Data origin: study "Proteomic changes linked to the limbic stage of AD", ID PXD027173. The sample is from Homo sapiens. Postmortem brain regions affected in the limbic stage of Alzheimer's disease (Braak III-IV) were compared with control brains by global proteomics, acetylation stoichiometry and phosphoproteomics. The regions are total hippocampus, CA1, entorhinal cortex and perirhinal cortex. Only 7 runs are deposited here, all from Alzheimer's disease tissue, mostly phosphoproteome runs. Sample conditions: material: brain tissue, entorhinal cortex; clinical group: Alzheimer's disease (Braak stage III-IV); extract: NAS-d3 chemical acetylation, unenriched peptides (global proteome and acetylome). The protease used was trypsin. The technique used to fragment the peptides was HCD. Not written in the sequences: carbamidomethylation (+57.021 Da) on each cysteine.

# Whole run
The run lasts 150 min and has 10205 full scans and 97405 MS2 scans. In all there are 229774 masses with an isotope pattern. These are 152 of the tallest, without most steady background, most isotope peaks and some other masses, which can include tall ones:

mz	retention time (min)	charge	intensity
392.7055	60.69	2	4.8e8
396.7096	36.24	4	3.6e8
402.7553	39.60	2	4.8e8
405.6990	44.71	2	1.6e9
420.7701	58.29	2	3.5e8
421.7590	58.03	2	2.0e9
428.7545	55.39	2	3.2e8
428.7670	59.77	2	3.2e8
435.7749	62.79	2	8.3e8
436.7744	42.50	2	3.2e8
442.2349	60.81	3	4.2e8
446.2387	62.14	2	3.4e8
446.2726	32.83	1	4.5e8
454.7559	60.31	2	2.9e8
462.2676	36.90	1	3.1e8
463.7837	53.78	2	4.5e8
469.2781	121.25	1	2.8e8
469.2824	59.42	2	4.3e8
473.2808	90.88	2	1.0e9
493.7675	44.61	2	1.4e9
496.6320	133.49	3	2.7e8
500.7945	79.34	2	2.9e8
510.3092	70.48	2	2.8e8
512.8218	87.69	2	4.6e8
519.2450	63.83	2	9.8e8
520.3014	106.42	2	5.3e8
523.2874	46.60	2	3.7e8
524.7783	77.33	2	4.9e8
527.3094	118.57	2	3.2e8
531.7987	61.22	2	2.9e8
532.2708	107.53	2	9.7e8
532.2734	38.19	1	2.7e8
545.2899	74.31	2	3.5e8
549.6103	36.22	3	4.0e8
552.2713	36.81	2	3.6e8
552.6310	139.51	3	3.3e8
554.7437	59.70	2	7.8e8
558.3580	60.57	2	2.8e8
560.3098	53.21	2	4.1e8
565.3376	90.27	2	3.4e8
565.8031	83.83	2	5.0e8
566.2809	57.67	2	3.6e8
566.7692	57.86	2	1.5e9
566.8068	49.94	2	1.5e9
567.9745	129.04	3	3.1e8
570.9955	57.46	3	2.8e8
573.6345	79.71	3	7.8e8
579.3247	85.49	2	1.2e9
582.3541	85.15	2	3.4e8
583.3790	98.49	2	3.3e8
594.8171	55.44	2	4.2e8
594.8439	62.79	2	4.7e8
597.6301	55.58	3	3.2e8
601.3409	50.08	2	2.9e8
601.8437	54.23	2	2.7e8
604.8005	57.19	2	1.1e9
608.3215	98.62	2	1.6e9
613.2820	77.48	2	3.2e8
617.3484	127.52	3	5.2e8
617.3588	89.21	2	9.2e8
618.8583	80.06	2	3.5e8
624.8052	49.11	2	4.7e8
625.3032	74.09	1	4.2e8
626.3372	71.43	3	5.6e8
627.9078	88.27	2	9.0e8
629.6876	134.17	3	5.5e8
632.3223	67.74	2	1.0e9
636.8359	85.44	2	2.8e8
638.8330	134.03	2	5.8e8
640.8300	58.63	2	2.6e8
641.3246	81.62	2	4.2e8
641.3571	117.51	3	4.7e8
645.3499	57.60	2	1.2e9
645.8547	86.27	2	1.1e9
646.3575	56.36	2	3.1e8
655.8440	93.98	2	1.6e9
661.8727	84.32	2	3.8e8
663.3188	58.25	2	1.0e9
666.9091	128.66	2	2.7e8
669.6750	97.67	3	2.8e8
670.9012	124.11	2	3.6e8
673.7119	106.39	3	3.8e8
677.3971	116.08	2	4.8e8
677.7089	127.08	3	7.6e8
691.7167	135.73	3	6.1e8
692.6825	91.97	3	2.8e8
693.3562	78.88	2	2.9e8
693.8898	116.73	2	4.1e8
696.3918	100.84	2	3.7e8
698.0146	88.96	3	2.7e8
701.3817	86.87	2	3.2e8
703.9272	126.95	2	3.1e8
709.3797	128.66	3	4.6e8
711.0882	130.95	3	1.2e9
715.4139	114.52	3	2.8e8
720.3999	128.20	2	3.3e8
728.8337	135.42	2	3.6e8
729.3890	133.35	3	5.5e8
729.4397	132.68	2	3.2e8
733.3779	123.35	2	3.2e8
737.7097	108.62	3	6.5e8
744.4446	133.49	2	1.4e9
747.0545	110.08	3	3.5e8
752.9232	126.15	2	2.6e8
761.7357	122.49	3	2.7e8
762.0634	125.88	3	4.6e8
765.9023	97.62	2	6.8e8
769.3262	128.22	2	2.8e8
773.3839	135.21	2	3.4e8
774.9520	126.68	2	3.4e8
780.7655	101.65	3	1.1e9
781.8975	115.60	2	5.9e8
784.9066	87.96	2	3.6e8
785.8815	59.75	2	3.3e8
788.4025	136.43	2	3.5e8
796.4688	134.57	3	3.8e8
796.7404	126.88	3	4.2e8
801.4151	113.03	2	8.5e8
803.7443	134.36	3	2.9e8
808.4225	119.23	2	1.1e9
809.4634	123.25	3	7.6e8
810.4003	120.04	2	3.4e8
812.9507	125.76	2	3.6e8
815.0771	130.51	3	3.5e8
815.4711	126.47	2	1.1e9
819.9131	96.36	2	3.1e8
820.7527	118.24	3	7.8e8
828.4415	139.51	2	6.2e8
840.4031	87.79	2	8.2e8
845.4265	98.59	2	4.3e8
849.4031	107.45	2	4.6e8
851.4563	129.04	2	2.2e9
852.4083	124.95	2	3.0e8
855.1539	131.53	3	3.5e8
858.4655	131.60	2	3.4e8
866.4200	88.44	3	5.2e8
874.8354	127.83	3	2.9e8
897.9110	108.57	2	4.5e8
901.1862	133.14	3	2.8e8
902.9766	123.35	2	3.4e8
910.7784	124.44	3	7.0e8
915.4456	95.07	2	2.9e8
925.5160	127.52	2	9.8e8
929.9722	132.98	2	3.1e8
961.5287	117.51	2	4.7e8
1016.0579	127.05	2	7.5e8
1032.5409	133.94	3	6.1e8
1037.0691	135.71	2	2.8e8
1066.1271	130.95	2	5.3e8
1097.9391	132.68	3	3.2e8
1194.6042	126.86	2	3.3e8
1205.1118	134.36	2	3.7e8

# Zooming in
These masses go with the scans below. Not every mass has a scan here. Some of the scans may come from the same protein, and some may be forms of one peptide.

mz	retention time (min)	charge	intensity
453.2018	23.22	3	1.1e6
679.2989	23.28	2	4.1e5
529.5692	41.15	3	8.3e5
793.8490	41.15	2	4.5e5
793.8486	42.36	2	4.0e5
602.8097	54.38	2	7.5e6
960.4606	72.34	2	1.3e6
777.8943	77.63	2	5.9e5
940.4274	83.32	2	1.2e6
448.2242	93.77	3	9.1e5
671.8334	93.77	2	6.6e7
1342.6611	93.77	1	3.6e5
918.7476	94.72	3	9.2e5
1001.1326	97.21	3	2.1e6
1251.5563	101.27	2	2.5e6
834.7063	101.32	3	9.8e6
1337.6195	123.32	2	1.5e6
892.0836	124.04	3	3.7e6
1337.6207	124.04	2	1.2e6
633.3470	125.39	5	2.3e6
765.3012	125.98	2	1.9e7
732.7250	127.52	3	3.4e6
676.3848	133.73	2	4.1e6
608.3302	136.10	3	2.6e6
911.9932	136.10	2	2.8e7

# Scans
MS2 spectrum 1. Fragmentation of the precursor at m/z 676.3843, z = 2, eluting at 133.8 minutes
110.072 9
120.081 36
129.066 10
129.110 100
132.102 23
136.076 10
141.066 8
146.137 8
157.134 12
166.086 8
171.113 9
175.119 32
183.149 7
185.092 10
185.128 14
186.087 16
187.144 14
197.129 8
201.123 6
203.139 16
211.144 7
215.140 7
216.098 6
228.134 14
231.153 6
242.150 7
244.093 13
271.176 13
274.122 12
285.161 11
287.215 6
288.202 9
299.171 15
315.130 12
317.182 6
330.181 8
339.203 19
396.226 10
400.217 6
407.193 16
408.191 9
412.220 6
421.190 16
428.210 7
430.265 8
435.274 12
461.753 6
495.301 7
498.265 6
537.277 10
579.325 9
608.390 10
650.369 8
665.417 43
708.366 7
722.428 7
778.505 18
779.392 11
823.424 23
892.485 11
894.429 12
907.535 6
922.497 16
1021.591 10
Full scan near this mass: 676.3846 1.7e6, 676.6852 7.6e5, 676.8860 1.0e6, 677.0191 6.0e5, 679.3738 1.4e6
Ions assigned: 132.102 is y1 | 203.139 is y2 | 317.182 is y4 | 430.265 is y5 | 185.128 is b2 | 242.150 is b3 | 428.210 is b5 | 823.424 is b9 | 922.497 is b10 | 299.171 is y4-H2O | 907.535 is y10-NH3 | 157.134 is a2 | 400.217 is a5
Peptide matches:
* IAGDAPLQGVLGGAL (firm)

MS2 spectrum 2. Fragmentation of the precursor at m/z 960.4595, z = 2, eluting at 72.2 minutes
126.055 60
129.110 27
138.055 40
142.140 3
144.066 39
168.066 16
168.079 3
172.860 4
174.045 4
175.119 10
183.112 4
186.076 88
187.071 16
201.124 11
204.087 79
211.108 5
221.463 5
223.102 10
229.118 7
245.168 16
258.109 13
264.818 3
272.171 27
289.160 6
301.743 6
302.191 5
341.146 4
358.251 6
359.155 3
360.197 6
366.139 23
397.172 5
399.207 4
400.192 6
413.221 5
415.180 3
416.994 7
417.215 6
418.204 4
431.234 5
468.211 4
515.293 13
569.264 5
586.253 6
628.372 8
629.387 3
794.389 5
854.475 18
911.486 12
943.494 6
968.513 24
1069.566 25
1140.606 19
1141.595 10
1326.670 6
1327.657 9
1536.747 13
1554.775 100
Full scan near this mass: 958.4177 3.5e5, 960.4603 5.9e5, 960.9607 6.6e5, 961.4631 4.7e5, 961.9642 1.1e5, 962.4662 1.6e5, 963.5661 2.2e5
Ions assigned: 175.119 is y1 | 272.171 is y2 | 515.293 is y5 | 628.372 is y6 | 854.475 is y8 | 911.486 is y9 | 968.513 is y10 | 1069.566 is y11 | 1140.606 is y12 | 1326.670 is y14 | 229.118 is b2 | 415.180 is b4 | 211.108 is b2-H2O | 397.172 is b4-H2O | 468.211 is b5-H2O | 569.264 is b6-H2O | 201.124 is a2 | 138.055 is ox HexNAc fragment | 144.066 is ox HexNAc fragment | 168.066 is ox HexNAc-2H2O | 186.076 is ox HexNAc-H2O | 204.087 is ox HexNAc | 366.139 is ox HexHexNAc | 1554.775 is Y0 | 187.071 is GE internal | 258.109 is GEA internal | 341.146 is GGPE internal | 359.155 is GEAT internal
Peptide matches:
* EVGEATGGPELSGVPR and O-linked sugar of composition HexNAc1Hex1 (+365.132 Da), position not fixed by the fragments (good)

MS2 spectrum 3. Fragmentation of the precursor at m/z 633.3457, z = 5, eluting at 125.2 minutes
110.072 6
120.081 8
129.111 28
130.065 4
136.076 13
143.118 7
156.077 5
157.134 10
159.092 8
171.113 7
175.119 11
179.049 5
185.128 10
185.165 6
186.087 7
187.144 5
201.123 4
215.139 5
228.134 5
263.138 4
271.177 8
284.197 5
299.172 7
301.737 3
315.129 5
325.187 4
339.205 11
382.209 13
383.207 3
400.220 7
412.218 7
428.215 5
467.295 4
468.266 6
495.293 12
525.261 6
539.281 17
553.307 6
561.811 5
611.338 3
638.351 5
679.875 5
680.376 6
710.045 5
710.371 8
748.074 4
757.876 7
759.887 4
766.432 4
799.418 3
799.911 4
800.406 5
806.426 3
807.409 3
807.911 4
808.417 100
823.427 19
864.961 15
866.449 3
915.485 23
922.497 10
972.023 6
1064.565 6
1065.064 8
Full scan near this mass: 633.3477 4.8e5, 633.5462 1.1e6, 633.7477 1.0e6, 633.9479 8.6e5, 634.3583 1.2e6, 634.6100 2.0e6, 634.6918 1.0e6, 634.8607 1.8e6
Against scan 1, the neutral mass is about 1810.94 Da heavier. The peaks in common include scan 1's b2, b5, b9 and b10.
Ions assigned: 175.119 is y1 | 553.307 is y5 | 561.811 is y9 2+ | 611.338 is y10 2+ | 679.875 is y11 2+ | 759.887 is y12 2+ | 808.417 is y13 2+ | 539.281 is y13 3+ | 864.961 is y14 2+ | 915.485 is y15 2+ | 972.023 is y16 2+ | 1064.565 is y19 2+ | 710.045 is y19 3+ | 185.128 is b2 | 428.215 is b5 | 525.261 is b6 | 638.351 is b7 | 823.427 is b9 | 922.497 is b10 | 799.418 is y13-H2O 2+ | 799.911 is y13-NH3 2+ | 157.134 is a2 | 400.220 is a5 | 143.118 is LG-CO internal | 171.113 is LG internal | 186.087 is QG internal | 187.144 is LT-CO internal | 215.139 is LT internal | 228.134 is LGG internal | 299.172 is LQG internal | 315.129 is AGDA internal | 339.205 is PLQ internal | 495.293 is PLQGV internal | 110.072 is Imm-H | 136.076 is Imm-Y | 680.376 is y11 2+ 13C | 800.406 is y13-NH3 2+ 13C | 1065.064 is y19 2+ 13C
Peptide matches:
* IAGDAPLQGVLGGALTIPCHVHYLRPPPSR (firm)

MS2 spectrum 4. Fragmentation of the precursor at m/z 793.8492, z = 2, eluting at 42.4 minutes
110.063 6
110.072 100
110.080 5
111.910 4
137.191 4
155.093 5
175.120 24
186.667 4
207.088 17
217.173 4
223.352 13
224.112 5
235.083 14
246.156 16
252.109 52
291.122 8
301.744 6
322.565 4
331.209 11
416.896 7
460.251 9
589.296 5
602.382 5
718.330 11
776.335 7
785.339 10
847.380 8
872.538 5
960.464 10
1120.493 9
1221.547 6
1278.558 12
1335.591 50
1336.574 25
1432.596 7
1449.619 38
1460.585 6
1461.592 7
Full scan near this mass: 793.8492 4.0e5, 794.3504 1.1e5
Ions assigned: 175.120 is y1 | 331.209 is y3 | 460.251 is y4 | 589.296 is y5 | 718.330 is y6 | 847.380 is y7 | 960.464 is y8 | 1120.493 is y9 | 1221.547 is y10 | 1278.558 is y11 | 1335.591 is y12 | 1449.619 is y13 | 252.109 is b2 | 1432.596 is y13-NH3 | 235.083 is b2-NH3 | 291.122 is b3-H2O | 224.112 is a2 | 785.339 is prec-NH3 2+ | 110.072 is Imm-H
Peptide matches:
* HNGGTCLEEEEGVR (firm)

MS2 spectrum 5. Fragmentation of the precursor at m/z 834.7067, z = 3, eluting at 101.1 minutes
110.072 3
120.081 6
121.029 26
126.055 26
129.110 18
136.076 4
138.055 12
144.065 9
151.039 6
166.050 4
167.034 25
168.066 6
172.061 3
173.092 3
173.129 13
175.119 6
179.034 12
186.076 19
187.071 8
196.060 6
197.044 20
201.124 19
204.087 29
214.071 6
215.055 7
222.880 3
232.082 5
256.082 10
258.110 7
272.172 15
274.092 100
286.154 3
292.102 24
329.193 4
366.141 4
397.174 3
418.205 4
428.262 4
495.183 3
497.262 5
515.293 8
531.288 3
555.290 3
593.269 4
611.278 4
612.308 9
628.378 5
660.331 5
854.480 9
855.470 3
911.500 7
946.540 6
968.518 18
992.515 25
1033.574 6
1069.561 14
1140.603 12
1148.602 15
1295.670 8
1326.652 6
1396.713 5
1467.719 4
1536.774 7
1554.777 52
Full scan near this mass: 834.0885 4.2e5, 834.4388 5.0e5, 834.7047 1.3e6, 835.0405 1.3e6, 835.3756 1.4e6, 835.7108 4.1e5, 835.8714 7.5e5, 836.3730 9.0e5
Ions assigned: 175.119 is y1 | 272.172 is y2 | 428.262 is y4 | 515.293 is y5 | 628.378 is y6 | 854.480 is y8 | 911.500 is y9 | 968.518 is y10 | 1069.561 is y11 | 1140.603 is y12 | 397.174 is b4-H2O | 201.124 is a2 | 138.055 is ox HexNAc fragment | 144.065 is ox HexNAc fragment | 168.066 is ox HexNAc-2H2O | 186.076 is ox HexNAc-H2O | 204.087 is ox HexNAc | 274.092 is ox NeuAc-H2O | 292.102 is ox NeuAc | 366.141 is ox HexHexNAc | 1554.777 is Y0 | 173.092 is AT internal | 187.071 is GE internal | 258.110 is GEA internal
Peptide matches:
* EVGEATGGPELSGVPR with O-linked sugar of composition HexNAc1Hex1NeuAc2 (+947.323 Da); the site is not settled (good)

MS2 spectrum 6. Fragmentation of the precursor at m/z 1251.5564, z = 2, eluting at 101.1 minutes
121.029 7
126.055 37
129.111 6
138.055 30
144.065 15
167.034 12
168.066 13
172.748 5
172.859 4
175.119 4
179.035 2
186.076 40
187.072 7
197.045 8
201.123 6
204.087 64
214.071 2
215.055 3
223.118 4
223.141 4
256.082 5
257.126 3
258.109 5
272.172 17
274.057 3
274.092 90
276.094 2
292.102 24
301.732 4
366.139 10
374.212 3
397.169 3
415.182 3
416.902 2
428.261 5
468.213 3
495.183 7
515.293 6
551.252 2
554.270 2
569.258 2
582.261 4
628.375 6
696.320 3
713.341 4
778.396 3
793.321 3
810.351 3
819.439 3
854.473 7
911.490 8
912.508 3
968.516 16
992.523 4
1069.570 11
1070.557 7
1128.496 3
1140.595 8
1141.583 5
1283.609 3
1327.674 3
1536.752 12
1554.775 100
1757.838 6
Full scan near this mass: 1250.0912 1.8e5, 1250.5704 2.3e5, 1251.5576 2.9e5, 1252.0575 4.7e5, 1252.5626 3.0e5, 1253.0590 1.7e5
Ions assigned: 175.119 is y1 | 272.172 is y2 | 428.261 is y4 | 515.293 is y5 | 628.375 is y6 | 854.473 is y8 | 911.490 is y9 | 968.516 is y10 | 1069.570 is y11 | 1140.595 is y12 | 415.182 is b4 | 1283.609 is b14 | 397.169 is b4-H2O | 468.213 is b5-H2O | 569.258 is b6-H2O | 201.123 is a2 | 138.055 is ox HexNAc fragment | 144.065 is ox HexNAc fragment | 168.066 is ox HexNAc-2H2O | 186.076 is ox HexNAc-H2O | 204.087 is ox HexNAc | 274.092 is ox NeuAc-H2O | 292.102 is ox NeuAc | 366.139 is ox HexHexNAc | 1554.775 is Y0 | 1757.838 is Y1 | 187.072 is GE internal | 258.109 is GEA internal
Peptide matches:
* EVGEATGGPELSGVPR, carrying O-linked sugar of composition HexNAc1Hex1NeuAc2 (+947.323 Da) at an undetermined site (good)

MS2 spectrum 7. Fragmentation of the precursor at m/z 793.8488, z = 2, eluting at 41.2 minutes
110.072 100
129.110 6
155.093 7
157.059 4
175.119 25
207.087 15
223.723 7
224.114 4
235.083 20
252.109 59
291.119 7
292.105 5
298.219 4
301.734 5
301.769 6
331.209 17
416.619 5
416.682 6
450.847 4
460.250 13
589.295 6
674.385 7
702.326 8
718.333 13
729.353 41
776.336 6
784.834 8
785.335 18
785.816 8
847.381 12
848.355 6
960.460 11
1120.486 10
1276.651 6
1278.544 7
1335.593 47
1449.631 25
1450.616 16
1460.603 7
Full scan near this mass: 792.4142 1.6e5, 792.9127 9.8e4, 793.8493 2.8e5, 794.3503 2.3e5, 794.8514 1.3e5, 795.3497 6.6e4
The same precursor as scan 4. The peaks in common include that scan's y5, y6, y7, y8, y9, y11, y12 and y13.
Ions assigned: 175.119 is y1 | 331.209 is y3 | 460.250 is y4 | 589.295 is y5 | 718.333 is y6 | 847.381 is y7 | 960.460 is y8 | 1120.486 is y9 | 1278.544 is y11 | 1335.593 is y12 | 1449.631 is y13 | 252.109 is b2 | 235.083 is b2-NH3 | 291.119 is b3-H2O | 292.105 is b3-NH3 | 224.114 is a2 | 784.834 is prec-H2O 2+ | 785.335 is prec-NH3 2+ | 110.072 is Imm-H
Peptide matches:
* HNGGTCLEEEEGVR (firm)

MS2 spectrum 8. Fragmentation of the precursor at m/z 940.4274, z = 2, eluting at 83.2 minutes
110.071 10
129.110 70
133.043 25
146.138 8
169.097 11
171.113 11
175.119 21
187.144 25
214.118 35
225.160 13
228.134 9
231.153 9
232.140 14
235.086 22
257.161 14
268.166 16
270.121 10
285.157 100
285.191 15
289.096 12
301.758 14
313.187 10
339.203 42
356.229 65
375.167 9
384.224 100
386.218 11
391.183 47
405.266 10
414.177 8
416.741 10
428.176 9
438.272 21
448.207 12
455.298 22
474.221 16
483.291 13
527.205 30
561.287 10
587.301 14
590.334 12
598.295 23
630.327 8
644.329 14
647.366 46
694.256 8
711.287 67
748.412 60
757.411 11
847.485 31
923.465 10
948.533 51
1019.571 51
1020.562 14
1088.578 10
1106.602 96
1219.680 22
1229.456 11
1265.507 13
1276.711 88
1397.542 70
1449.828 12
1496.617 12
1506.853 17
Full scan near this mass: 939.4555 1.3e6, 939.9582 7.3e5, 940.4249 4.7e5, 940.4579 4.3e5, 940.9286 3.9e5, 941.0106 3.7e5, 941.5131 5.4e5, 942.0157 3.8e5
Ions assigned: 270.121 is y2 | 527.205 is y4 | 711.287 is y6 | 1229.456 is y11 | 1397.542 is y13 | 1496.617 is y14 | 214.118 is b3 | 285.157 is b4 | 384.224 is b5 | 483.291 is b6 | 694.256 is y6-NH3 | 257.161 is a4 | 356.229 is a5 | 455.298 is a6 | 228.134 is GVA internal | 268.166 is VPA internal | 428.176 is PASGD internal | 110.071 is Imm-H | 133.043 is Imm-C(cam)
Peptide matches:
* GGVAVVPASGDCVPSPCHN (good)

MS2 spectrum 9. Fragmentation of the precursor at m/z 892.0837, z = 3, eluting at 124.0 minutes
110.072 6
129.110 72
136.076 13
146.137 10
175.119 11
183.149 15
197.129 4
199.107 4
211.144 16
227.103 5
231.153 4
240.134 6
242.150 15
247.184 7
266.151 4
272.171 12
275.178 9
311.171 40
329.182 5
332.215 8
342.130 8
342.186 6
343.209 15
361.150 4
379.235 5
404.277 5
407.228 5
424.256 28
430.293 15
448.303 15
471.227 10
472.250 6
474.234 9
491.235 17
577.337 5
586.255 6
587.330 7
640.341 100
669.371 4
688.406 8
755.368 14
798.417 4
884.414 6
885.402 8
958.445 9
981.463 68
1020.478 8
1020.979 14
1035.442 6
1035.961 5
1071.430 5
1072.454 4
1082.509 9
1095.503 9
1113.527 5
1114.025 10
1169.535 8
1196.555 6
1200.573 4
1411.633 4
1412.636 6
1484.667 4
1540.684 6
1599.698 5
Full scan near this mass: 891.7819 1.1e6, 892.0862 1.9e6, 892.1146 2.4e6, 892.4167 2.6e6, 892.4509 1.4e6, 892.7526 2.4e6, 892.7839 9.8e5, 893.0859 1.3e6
Ions assigned: 175.119 is y1 | 272.171 is y2 | 343.209 is y3 | 472.250 is y4 | 640.341 is y6 | 755.368 is y7 | 884.414 is y8 | 981.463 is y9 | 491.235 is y9 2+ | 1082.509 is y10 | 1169.535 is y11 | 1484.667 is y16 | 1599.698 is y17 | 242.150 is b3 | 474.234 is b5-H2O | 183.149 is IP-CO internal | 199.107 is TP internal | 211.144 is IP internal | 227.103 is PE internal | 342.130 is PED internal | 342.186 is PIM internal | 471.227 is PIME internal | 586.255 is PIMED internal | 136.076 is Imm-Y
Peptide matches:
* GAIYSIPIMEDGGGGSSTPEDPAEAPR (firm)

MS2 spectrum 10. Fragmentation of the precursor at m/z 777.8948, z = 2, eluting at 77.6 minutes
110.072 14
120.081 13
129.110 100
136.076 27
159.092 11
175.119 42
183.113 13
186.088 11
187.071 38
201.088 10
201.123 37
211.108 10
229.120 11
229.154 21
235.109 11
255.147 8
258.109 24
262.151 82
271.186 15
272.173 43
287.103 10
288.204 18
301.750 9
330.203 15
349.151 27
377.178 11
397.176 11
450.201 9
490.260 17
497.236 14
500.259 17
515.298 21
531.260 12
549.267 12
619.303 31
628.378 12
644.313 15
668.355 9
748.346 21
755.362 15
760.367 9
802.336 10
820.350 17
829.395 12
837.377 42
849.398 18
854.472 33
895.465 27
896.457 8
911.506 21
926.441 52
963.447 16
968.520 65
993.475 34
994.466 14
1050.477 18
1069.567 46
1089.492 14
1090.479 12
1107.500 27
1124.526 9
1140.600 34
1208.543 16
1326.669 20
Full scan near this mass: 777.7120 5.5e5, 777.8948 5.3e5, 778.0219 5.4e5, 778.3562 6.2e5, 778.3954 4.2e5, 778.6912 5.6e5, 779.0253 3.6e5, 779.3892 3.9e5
Ions assigned: 175.119 is y1 | 272.173 is y2 | 515.298 is y5 | 628.378 is y6 | 854.472 is y8 | 911.506 is y9 | 968.520 is y10 | 1069.567 is y11 | 1140.600 is y12 | 1326.669 is y14 | 229.120 is b2 | 255.147 is y2-NH3 | 211.108 is b2-H2O | 397.176 is b4-H2O | 201.123 is a2 | 258.109 is GEA internal
Peptide matches:
* EVGEATGGPELSGVPR (firm)

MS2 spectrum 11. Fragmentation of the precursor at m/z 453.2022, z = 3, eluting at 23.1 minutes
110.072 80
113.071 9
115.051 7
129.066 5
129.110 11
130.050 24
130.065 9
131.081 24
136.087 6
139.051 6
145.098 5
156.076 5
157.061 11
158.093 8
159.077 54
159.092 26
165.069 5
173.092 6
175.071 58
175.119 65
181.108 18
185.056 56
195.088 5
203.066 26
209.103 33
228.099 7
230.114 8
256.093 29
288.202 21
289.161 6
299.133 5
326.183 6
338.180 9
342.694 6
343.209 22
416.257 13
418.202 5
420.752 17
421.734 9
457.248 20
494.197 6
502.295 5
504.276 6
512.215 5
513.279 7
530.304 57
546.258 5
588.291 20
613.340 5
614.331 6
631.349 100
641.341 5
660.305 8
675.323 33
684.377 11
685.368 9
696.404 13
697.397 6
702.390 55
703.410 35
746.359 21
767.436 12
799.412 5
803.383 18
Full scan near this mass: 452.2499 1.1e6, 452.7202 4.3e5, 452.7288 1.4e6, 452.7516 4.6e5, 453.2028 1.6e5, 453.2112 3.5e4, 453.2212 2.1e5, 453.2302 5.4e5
Ions assigned: 175.119 is y1 | 289.161 is y2 | 418.202 is y3 | 546.258 is y4 | 660.305 is y5 | 195.088 is b2 | 512.215 is b5 | 158.093 is y1-NH3 | 494.197 is b5-H2O | 110.072 is Imm-H | 159.092 is Imm-W
Peptide matches:
* HGESTWNQENR (good)

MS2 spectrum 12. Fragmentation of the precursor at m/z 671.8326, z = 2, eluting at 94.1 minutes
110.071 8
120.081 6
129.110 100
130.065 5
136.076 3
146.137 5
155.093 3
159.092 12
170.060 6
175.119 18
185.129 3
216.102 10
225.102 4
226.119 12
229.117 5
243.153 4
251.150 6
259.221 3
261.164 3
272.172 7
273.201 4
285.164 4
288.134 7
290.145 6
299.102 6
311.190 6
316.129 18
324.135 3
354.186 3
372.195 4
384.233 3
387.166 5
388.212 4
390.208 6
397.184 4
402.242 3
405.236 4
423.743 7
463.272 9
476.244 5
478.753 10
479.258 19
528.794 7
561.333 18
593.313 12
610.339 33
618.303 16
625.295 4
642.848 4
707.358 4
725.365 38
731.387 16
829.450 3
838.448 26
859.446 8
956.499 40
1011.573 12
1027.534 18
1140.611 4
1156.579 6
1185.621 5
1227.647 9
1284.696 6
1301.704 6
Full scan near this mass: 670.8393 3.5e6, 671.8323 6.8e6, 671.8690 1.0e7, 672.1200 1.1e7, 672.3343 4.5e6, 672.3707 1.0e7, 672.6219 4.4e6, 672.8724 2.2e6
Ions assigned: 175.119 is y1 | 272.172 is y2 | 618.303 is y5 | 731.387 is y6 | 859.446 is y7 | 956.499 is y8 | 478.753 is y8 2+ | 1027.534 is y9 | 1156.579 is y10 | 316.129 is b2 | 387.166 is b3 | 725.365 is b6 | 707.358 is b6-H2O | 288.134 is a2 | 159.092 is Imm-W
Peptide matches:
* WEAPQISCVPR (firm)

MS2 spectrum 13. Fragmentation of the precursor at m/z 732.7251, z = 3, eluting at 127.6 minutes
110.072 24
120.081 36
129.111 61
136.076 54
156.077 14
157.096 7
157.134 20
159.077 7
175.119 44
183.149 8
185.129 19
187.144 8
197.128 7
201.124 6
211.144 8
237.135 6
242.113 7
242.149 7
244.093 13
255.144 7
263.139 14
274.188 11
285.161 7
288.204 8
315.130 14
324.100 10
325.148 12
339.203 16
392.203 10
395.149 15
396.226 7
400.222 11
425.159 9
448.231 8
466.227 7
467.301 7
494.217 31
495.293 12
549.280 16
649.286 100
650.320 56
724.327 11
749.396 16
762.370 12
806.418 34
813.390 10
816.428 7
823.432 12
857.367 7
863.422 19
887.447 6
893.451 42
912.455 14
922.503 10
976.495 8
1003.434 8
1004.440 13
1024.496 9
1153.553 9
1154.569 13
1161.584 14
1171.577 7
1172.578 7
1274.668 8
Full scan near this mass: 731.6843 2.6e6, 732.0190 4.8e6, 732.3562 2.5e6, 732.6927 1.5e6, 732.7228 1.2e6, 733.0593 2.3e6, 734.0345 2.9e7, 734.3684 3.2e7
Compared with scan 1, this peptide measures about 844.40 Da heavier. Recurring here: scan 1's b2, b3, b9 and b10. Moved by the same mass: that scan's y1 to 976.495 (y8 here), y4 to 1161.584 (y11 here), y5 to 1274.668 (y12 here).
Ions assigned: 156.077 is y1 | 255.144 is y2 | 392.203 is y3 | 649.286 is y5 | 325.148 is y5 2+ | 762.370 is y6 | 863.422 is y7 | 976.495 is y8 | 1161.584 is y11 | 1274.668 is y12 | 185.129 is b2 | 242.149 is b3 | 823.432 is b9 | 922.503 is b10 | 237.135 is y2-H2O | 157.134 is a2 | 244.093 is AGD internal | 315.130 is AGDA internal | 339.203 is PLQ internal | 395.149 is PCH internal | 396.226 is PLQG internal | 494.217 is PCHV internal | 495.293 is PLQGV internal | 110.072 is Imm-H
Peptide matches:
* IAGDAPLQGVLGGALTIPCHVH (firm)

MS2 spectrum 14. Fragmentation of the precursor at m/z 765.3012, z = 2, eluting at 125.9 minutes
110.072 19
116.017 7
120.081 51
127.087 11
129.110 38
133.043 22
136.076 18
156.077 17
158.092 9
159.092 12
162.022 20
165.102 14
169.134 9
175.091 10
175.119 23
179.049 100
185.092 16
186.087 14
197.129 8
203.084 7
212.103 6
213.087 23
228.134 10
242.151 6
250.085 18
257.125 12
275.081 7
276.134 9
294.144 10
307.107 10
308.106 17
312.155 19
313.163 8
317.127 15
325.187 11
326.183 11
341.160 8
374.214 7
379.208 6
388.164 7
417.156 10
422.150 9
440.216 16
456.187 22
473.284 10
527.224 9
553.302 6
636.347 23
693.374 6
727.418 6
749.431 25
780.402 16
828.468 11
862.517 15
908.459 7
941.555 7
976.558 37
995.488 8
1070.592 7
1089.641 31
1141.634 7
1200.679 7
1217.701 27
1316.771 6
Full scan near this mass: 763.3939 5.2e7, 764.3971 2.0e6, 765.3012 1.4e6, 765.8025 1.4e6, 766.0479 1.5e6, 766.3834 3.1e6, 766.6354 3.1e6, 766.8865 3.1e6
Ions assigned: 179.049 is y1 | 250.085 is y2 | 307.107 is y3 | 308.106 is b2 | 422.150 is b3 | 417.156 is y4-H2O | 257.125 is QGA internal | 341.160 is PGW internal | 456.187 is PGWD internal | 527.224 is PGWDA internal | 120.081 is Imm-F | 133.043 is Imm-C(cam) | 159.092 is Imm-W
Peptide matches:
* FCNPGWDAFQGAC (fair)

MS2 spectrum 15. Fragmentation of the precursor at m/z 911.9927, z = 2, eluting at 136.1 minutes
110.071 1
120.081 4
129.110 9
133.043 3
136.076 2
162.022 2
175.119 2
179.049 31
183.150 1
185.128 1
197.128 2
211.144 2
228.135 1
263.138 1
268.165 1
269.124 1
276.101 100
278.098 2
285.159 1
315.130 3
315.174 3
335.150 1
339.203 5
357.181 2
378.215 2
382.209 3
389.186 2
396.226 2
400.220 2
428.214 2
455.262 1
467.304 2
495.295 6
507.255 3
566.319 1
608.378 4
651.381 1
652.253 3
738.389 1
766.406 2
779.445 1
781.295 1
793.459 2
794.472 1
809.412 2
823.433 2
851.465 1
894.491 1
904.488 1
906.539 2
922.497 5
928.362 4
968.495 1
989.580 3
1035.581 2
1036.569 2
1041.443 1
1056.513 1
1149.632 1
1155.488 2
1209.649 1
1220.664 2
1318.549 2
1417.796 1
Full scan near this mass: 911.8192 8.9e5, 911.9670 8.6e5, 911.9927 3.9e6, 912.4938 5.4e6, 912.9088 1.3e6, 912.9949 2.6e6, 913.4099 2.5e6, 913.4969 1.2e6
Compared with scan 13, the neutral mass is about 373.18 Da lighter. Recurring here: scan 13's b2, b9 and b10. Shifted by that mass: that scan's y5 to 276.101 (y2 here), y6 to 389.186 (y3 here).
Ions assigned: 179.049 is y1 | 276.101 is y2 | 389.186 is y3 | 185.128 is b2 | 357.181 is b4 | 428.214 is b5 | 766.406 is b8 | 823.433 is b9 | 922.497 is b10 | 1035.581 is b11 | 1149.632 is b13 | 1220.664 is b14 | 507.255 is b6-H2O | 904.488 is b10-H2O | 400.220 is a5 | 183.150 is PL-CO internal | 211.144 is PL internal | 228.135 is LGG internal | 315.130 is AGDA internal | 339.203 is PLQ internal | 396.226 is PLQG internal | 495.295 is PLQGV internal | 608.378 is PLQGVL internal | 133.043 is Imm-C(cam)
Peptide matches:
* IAGDAPLQGVLGGALTIPC (firm)

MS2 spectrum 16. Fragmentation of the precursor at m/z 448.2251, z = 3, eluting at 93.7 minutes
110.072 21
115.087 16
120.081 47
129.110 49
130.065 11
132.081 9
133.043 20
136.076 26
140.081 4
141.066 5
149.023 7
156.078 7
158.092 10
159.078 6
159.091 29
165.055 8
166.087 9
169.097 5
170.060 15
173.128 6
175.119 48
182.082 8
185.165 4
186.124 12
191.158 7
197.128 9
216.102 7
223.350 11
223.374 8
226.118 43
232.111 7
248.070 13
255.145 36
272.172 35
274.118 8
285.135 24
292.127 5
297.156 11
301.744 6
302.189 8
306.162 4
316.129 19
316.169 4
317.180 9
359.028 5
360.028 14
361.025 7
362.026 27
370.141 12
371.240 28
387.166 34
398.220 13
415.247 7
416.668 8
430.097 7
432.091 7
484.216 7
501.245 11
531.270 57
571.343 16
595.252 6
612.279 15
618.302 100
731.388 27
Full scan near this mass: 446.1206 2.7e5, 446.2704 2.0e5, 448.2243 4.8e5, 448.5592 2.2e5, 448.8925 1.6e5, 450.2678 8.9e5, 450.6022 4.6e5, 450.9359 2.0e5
The same neutral mass as scan 12, in a different charge state and at about the same time. The peaks in common include scan 12's b2, b3, y1, y2, y5 and y6.
Ions assigned: 175.119 is y1 | 272.172 is y2 | 371.240 is y3 | 186.124 is y3 2+ | 531.270 is y4 | 618.302 is y5 | 731.388 is y6 | 316.129 is b2 | 387.166 is b3 | 484.216 is b4 | 612.279 is b5 | 158.092 is y1-NH3 | 255.145 is y2-NH3 | 595.252 is b5-NH3 | 169.097 is AP internal | 197.128 is VP internal | 226.118 is PQ internal | 248.070 is SC internal | 297.156 is APQ internal | 133.043 is Imm-C(cam) | 159.091 is Imm-W
Peptide matches:
* WEAPQISCVPR (firm)

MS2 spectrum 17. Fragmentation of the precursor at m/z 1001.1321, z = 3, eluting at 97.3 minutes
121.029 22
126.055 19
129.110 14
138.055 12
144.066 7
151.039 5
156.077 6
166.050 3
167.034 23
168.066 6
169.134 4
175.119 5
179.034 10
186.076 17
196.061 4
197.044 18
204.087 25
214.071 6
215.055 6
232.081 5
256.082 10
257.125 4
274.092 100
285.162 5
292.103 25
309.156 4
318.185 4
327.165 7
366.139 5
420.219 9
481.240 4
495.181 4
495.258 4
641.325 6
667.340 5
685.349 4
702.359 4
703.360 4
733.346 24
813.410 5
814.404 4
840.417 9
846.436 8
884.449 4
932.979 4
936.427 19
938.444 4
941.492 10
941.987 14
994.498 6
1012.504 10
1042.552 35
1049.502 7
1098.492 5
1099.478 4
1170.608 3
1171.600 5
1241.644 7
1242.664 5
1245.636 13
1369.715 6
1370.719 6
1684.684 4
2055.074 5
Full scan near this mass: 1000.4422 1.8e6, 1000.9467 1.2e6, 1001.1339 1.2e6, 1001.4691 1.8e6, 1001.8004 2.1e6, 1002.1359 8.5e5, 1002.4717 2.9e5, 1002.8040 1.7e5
Ions assigned: no ion series assigned
Peptide matches: unassigned

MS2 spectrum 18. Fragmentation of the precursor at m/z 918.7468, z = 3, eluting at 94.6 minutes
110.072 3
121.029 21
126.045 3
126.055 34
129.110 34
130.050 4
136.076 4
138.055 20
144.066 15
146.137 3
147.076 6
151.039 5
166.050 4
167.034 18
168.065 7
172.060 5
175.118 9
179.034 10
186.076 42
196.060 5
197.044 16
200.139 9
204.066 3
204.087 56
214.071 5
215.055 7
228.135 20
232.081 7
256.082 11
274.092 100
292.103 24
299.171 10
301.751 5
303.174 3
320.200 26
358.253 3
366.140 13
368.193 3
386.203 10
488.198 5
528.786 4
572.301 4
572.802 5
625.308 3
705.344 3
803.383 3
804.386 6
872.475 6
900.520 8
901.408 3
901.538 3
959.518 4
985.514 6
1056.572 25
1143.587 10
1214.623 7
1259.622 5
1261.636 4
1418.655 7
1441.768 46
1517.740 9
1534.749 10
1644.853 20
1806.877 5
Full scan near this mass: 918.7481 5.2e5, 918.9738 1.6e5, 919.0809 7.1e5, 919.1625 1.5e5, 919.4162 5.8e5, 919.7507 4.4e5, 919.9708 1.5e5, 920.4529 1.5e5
Ions assigned: 175.118 is y1 | 872.475 is y8 | 959.518 is y9 | 1056.572 is y10 | 528.786 is y10 2+ | 1143.587 is y11 | 572.301 is y11 2+ | 1214.623 is y12 | 228.135 is b2 | 299.171 is b3 | 386.203 is b4 | 368.193 is b4-H2O | 200.139 is a2 | 138.055 is ox HexNAc fragment | 144.066 is ox HexNAc fragment | 168.065 is ox HexNAc-2H2O | 186.076 is ox HexNAc-H2O | 204.087 is ox HexNAc | 274.092 is ox NeuAc-H2O | 292.103 is ox NeuAc | 366.140 is ox HexHexNAc | 1441.768 is Y0 | 1644.853 is Y1 | 572.802 is y11 2+ 13C
Peptide matches:
* NLASPSPSTLVEAR plus O-linked sugar of composition HexNAc2Hex2NeuAc2 (+1312.455 Da), site not determined (good)

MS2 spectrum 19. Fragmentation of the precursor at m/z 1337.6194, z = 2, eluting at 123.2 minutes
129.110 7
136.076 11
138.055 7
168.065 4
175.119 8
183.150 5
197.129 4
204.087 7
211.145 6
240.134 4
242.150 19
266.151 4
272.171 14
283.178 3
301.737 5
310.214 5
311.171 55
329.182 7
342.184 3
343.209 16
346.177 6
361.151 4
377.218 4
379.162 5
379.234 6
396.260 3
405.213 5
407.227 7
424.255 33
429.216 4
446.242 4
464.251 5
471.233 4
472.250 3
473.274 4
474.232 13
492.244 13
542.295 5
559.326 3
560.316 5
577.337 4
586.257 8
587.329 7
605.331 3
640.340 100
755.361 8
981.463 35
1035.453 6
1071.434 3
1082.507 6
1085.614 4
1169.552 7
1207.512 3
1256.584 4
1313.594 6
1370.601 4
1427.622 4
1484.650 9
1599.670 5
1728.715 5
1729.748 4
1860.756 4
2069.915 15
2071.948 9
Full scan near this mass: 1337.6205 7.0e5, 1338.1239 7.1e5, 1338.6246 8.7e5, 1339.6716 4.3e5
Same neutral mass as scan 9, at another charge. Shared peaks include scan 9's y4, y6, y7, y9, y10, y11, y16 and y17.
Ions assigned: 175.119 is y1 | 272.171 is y2 | 343.209 is y3 | 472.250 is y4 | 640.340 is y6 | 755.361 is y7 | 981.463 is y9 | 1082.507 is y10 | 1169.552 is y11 | 1256.584 is y12 | 1313.594 is y13 | 1370.601 is y14 | 1427.622 is y15 | 1484.650 is y16 | 1599.670 is y17 | 1728.715 is y18 | 2069.915 is y21 | 1035.453 is y21 2+ | 242.150 is b3 | 405.213 is b4 | 492.244 is b5 | 605.331 is b6 | 474.232 is b5-H2O | 377.218 is a4 | 464.251 is a5 | 577.337 is a6 | 183.150 is IP-CO internal | 211.145 is IP internal | 342.184 is PIM internal | 586.257 is PIMED internal | 136.076 is Imm-Y
Peptide matches:
* GAIYSIPIMEDGGGGSSTPEDPAEAPR (firm)

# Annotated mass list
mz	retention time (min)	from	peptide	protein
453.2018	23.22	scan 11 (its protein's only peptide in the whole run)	HGESTWNQENR	PGAM2 (rests on one peptide)
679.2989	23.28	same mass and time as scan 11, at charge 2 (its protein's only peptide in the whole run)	HGESTWNQENR	PGAM2 (rests on one peptide)
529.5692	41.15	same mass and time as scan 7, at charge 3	HNGGTCLEEEEGVR	BCAN
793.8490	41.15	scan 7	HNGGTCLEEEEGVR	BCAN
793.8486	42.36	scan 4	HNGGTCLEEEEGVR	BCAN
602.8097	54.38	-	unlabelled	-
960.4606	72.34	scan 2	EVGEATGGPELSGVPR with O-linked sugar of composition HexNAc1Hex1 (+365.132 Da); the site is not settled	BCAN
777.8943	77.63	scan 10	EVGEATGGPELSGVPR	BCAN
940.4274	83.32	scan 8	GGVAVVPASGDCVPSPCHN	BCAN
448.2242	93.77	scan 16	WEAPQISCVPR	BCAN
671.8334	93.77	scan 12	WEAPQISCVPR	BCAN
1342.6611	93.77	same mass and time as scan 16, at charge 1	WEAPQISCVPR	BCAN
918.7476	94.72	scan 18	NLASPSPSTLVEAR with O-linked sugar of composition HexNAc2Hex2NeuAc2 (+1312.455 Da) (unlocalised)	BCAN
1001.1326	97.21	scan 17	unlabelled	-
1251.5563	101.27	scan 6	EVGEATGGPELSGVPR + O-linked sugar of composition HexNAc1Hex1NeuAc2 (+947.323 Da) (site open)	BCAN
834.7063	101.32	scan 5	EVGEATGGPELSGVPR plus O-linked sugar of composition HexNAc1Hex1NeuAc2 (+947.323 Da), site not determined	BCAN
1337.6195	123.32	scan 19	GAIYSIPIMEDGGGGSSTPEDPAEAPR	BCAN
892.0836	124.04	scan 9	GAIYSIPIMEDGGGGSSTPEDPAEAPR	BCAN
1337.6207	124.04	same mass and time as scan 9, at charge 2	GAIYSIPIMEDGGGGSSTPEDPAEAPR	BCAN
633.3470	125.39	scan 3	IAGDAPLQGVLGGALTIPCHVHYLRPPPSR	BCAN
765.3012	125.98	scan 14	FCNPGWDAFQGAC (uncertain)	BCAN, if the peptide is right
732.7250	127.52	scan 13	IAGDAPLQGVLGGALTIPCHVH	BCAN
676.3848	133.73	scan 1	IAGDAPLQGVLGGAL	BCAN
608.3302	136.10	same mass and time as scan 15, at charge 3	IAGDAPLQGVLGGALTIPC	BCAN
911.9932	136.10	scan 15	IAGDAPLQGVLGGALTIPC	BCAN

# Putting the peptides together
- Scans 1, 2, 3, 4, 5, 6, 7, 8, 9, 10, 12, 13, 15, 16, 18 and 19: 10 peptides of Brevican core protein (BCAN, Q96GW7). These scans cover residues 39-68, 403-429, 550-579, 639-669 and 864-874 of its 911 residues. Scan 14 may belong here too.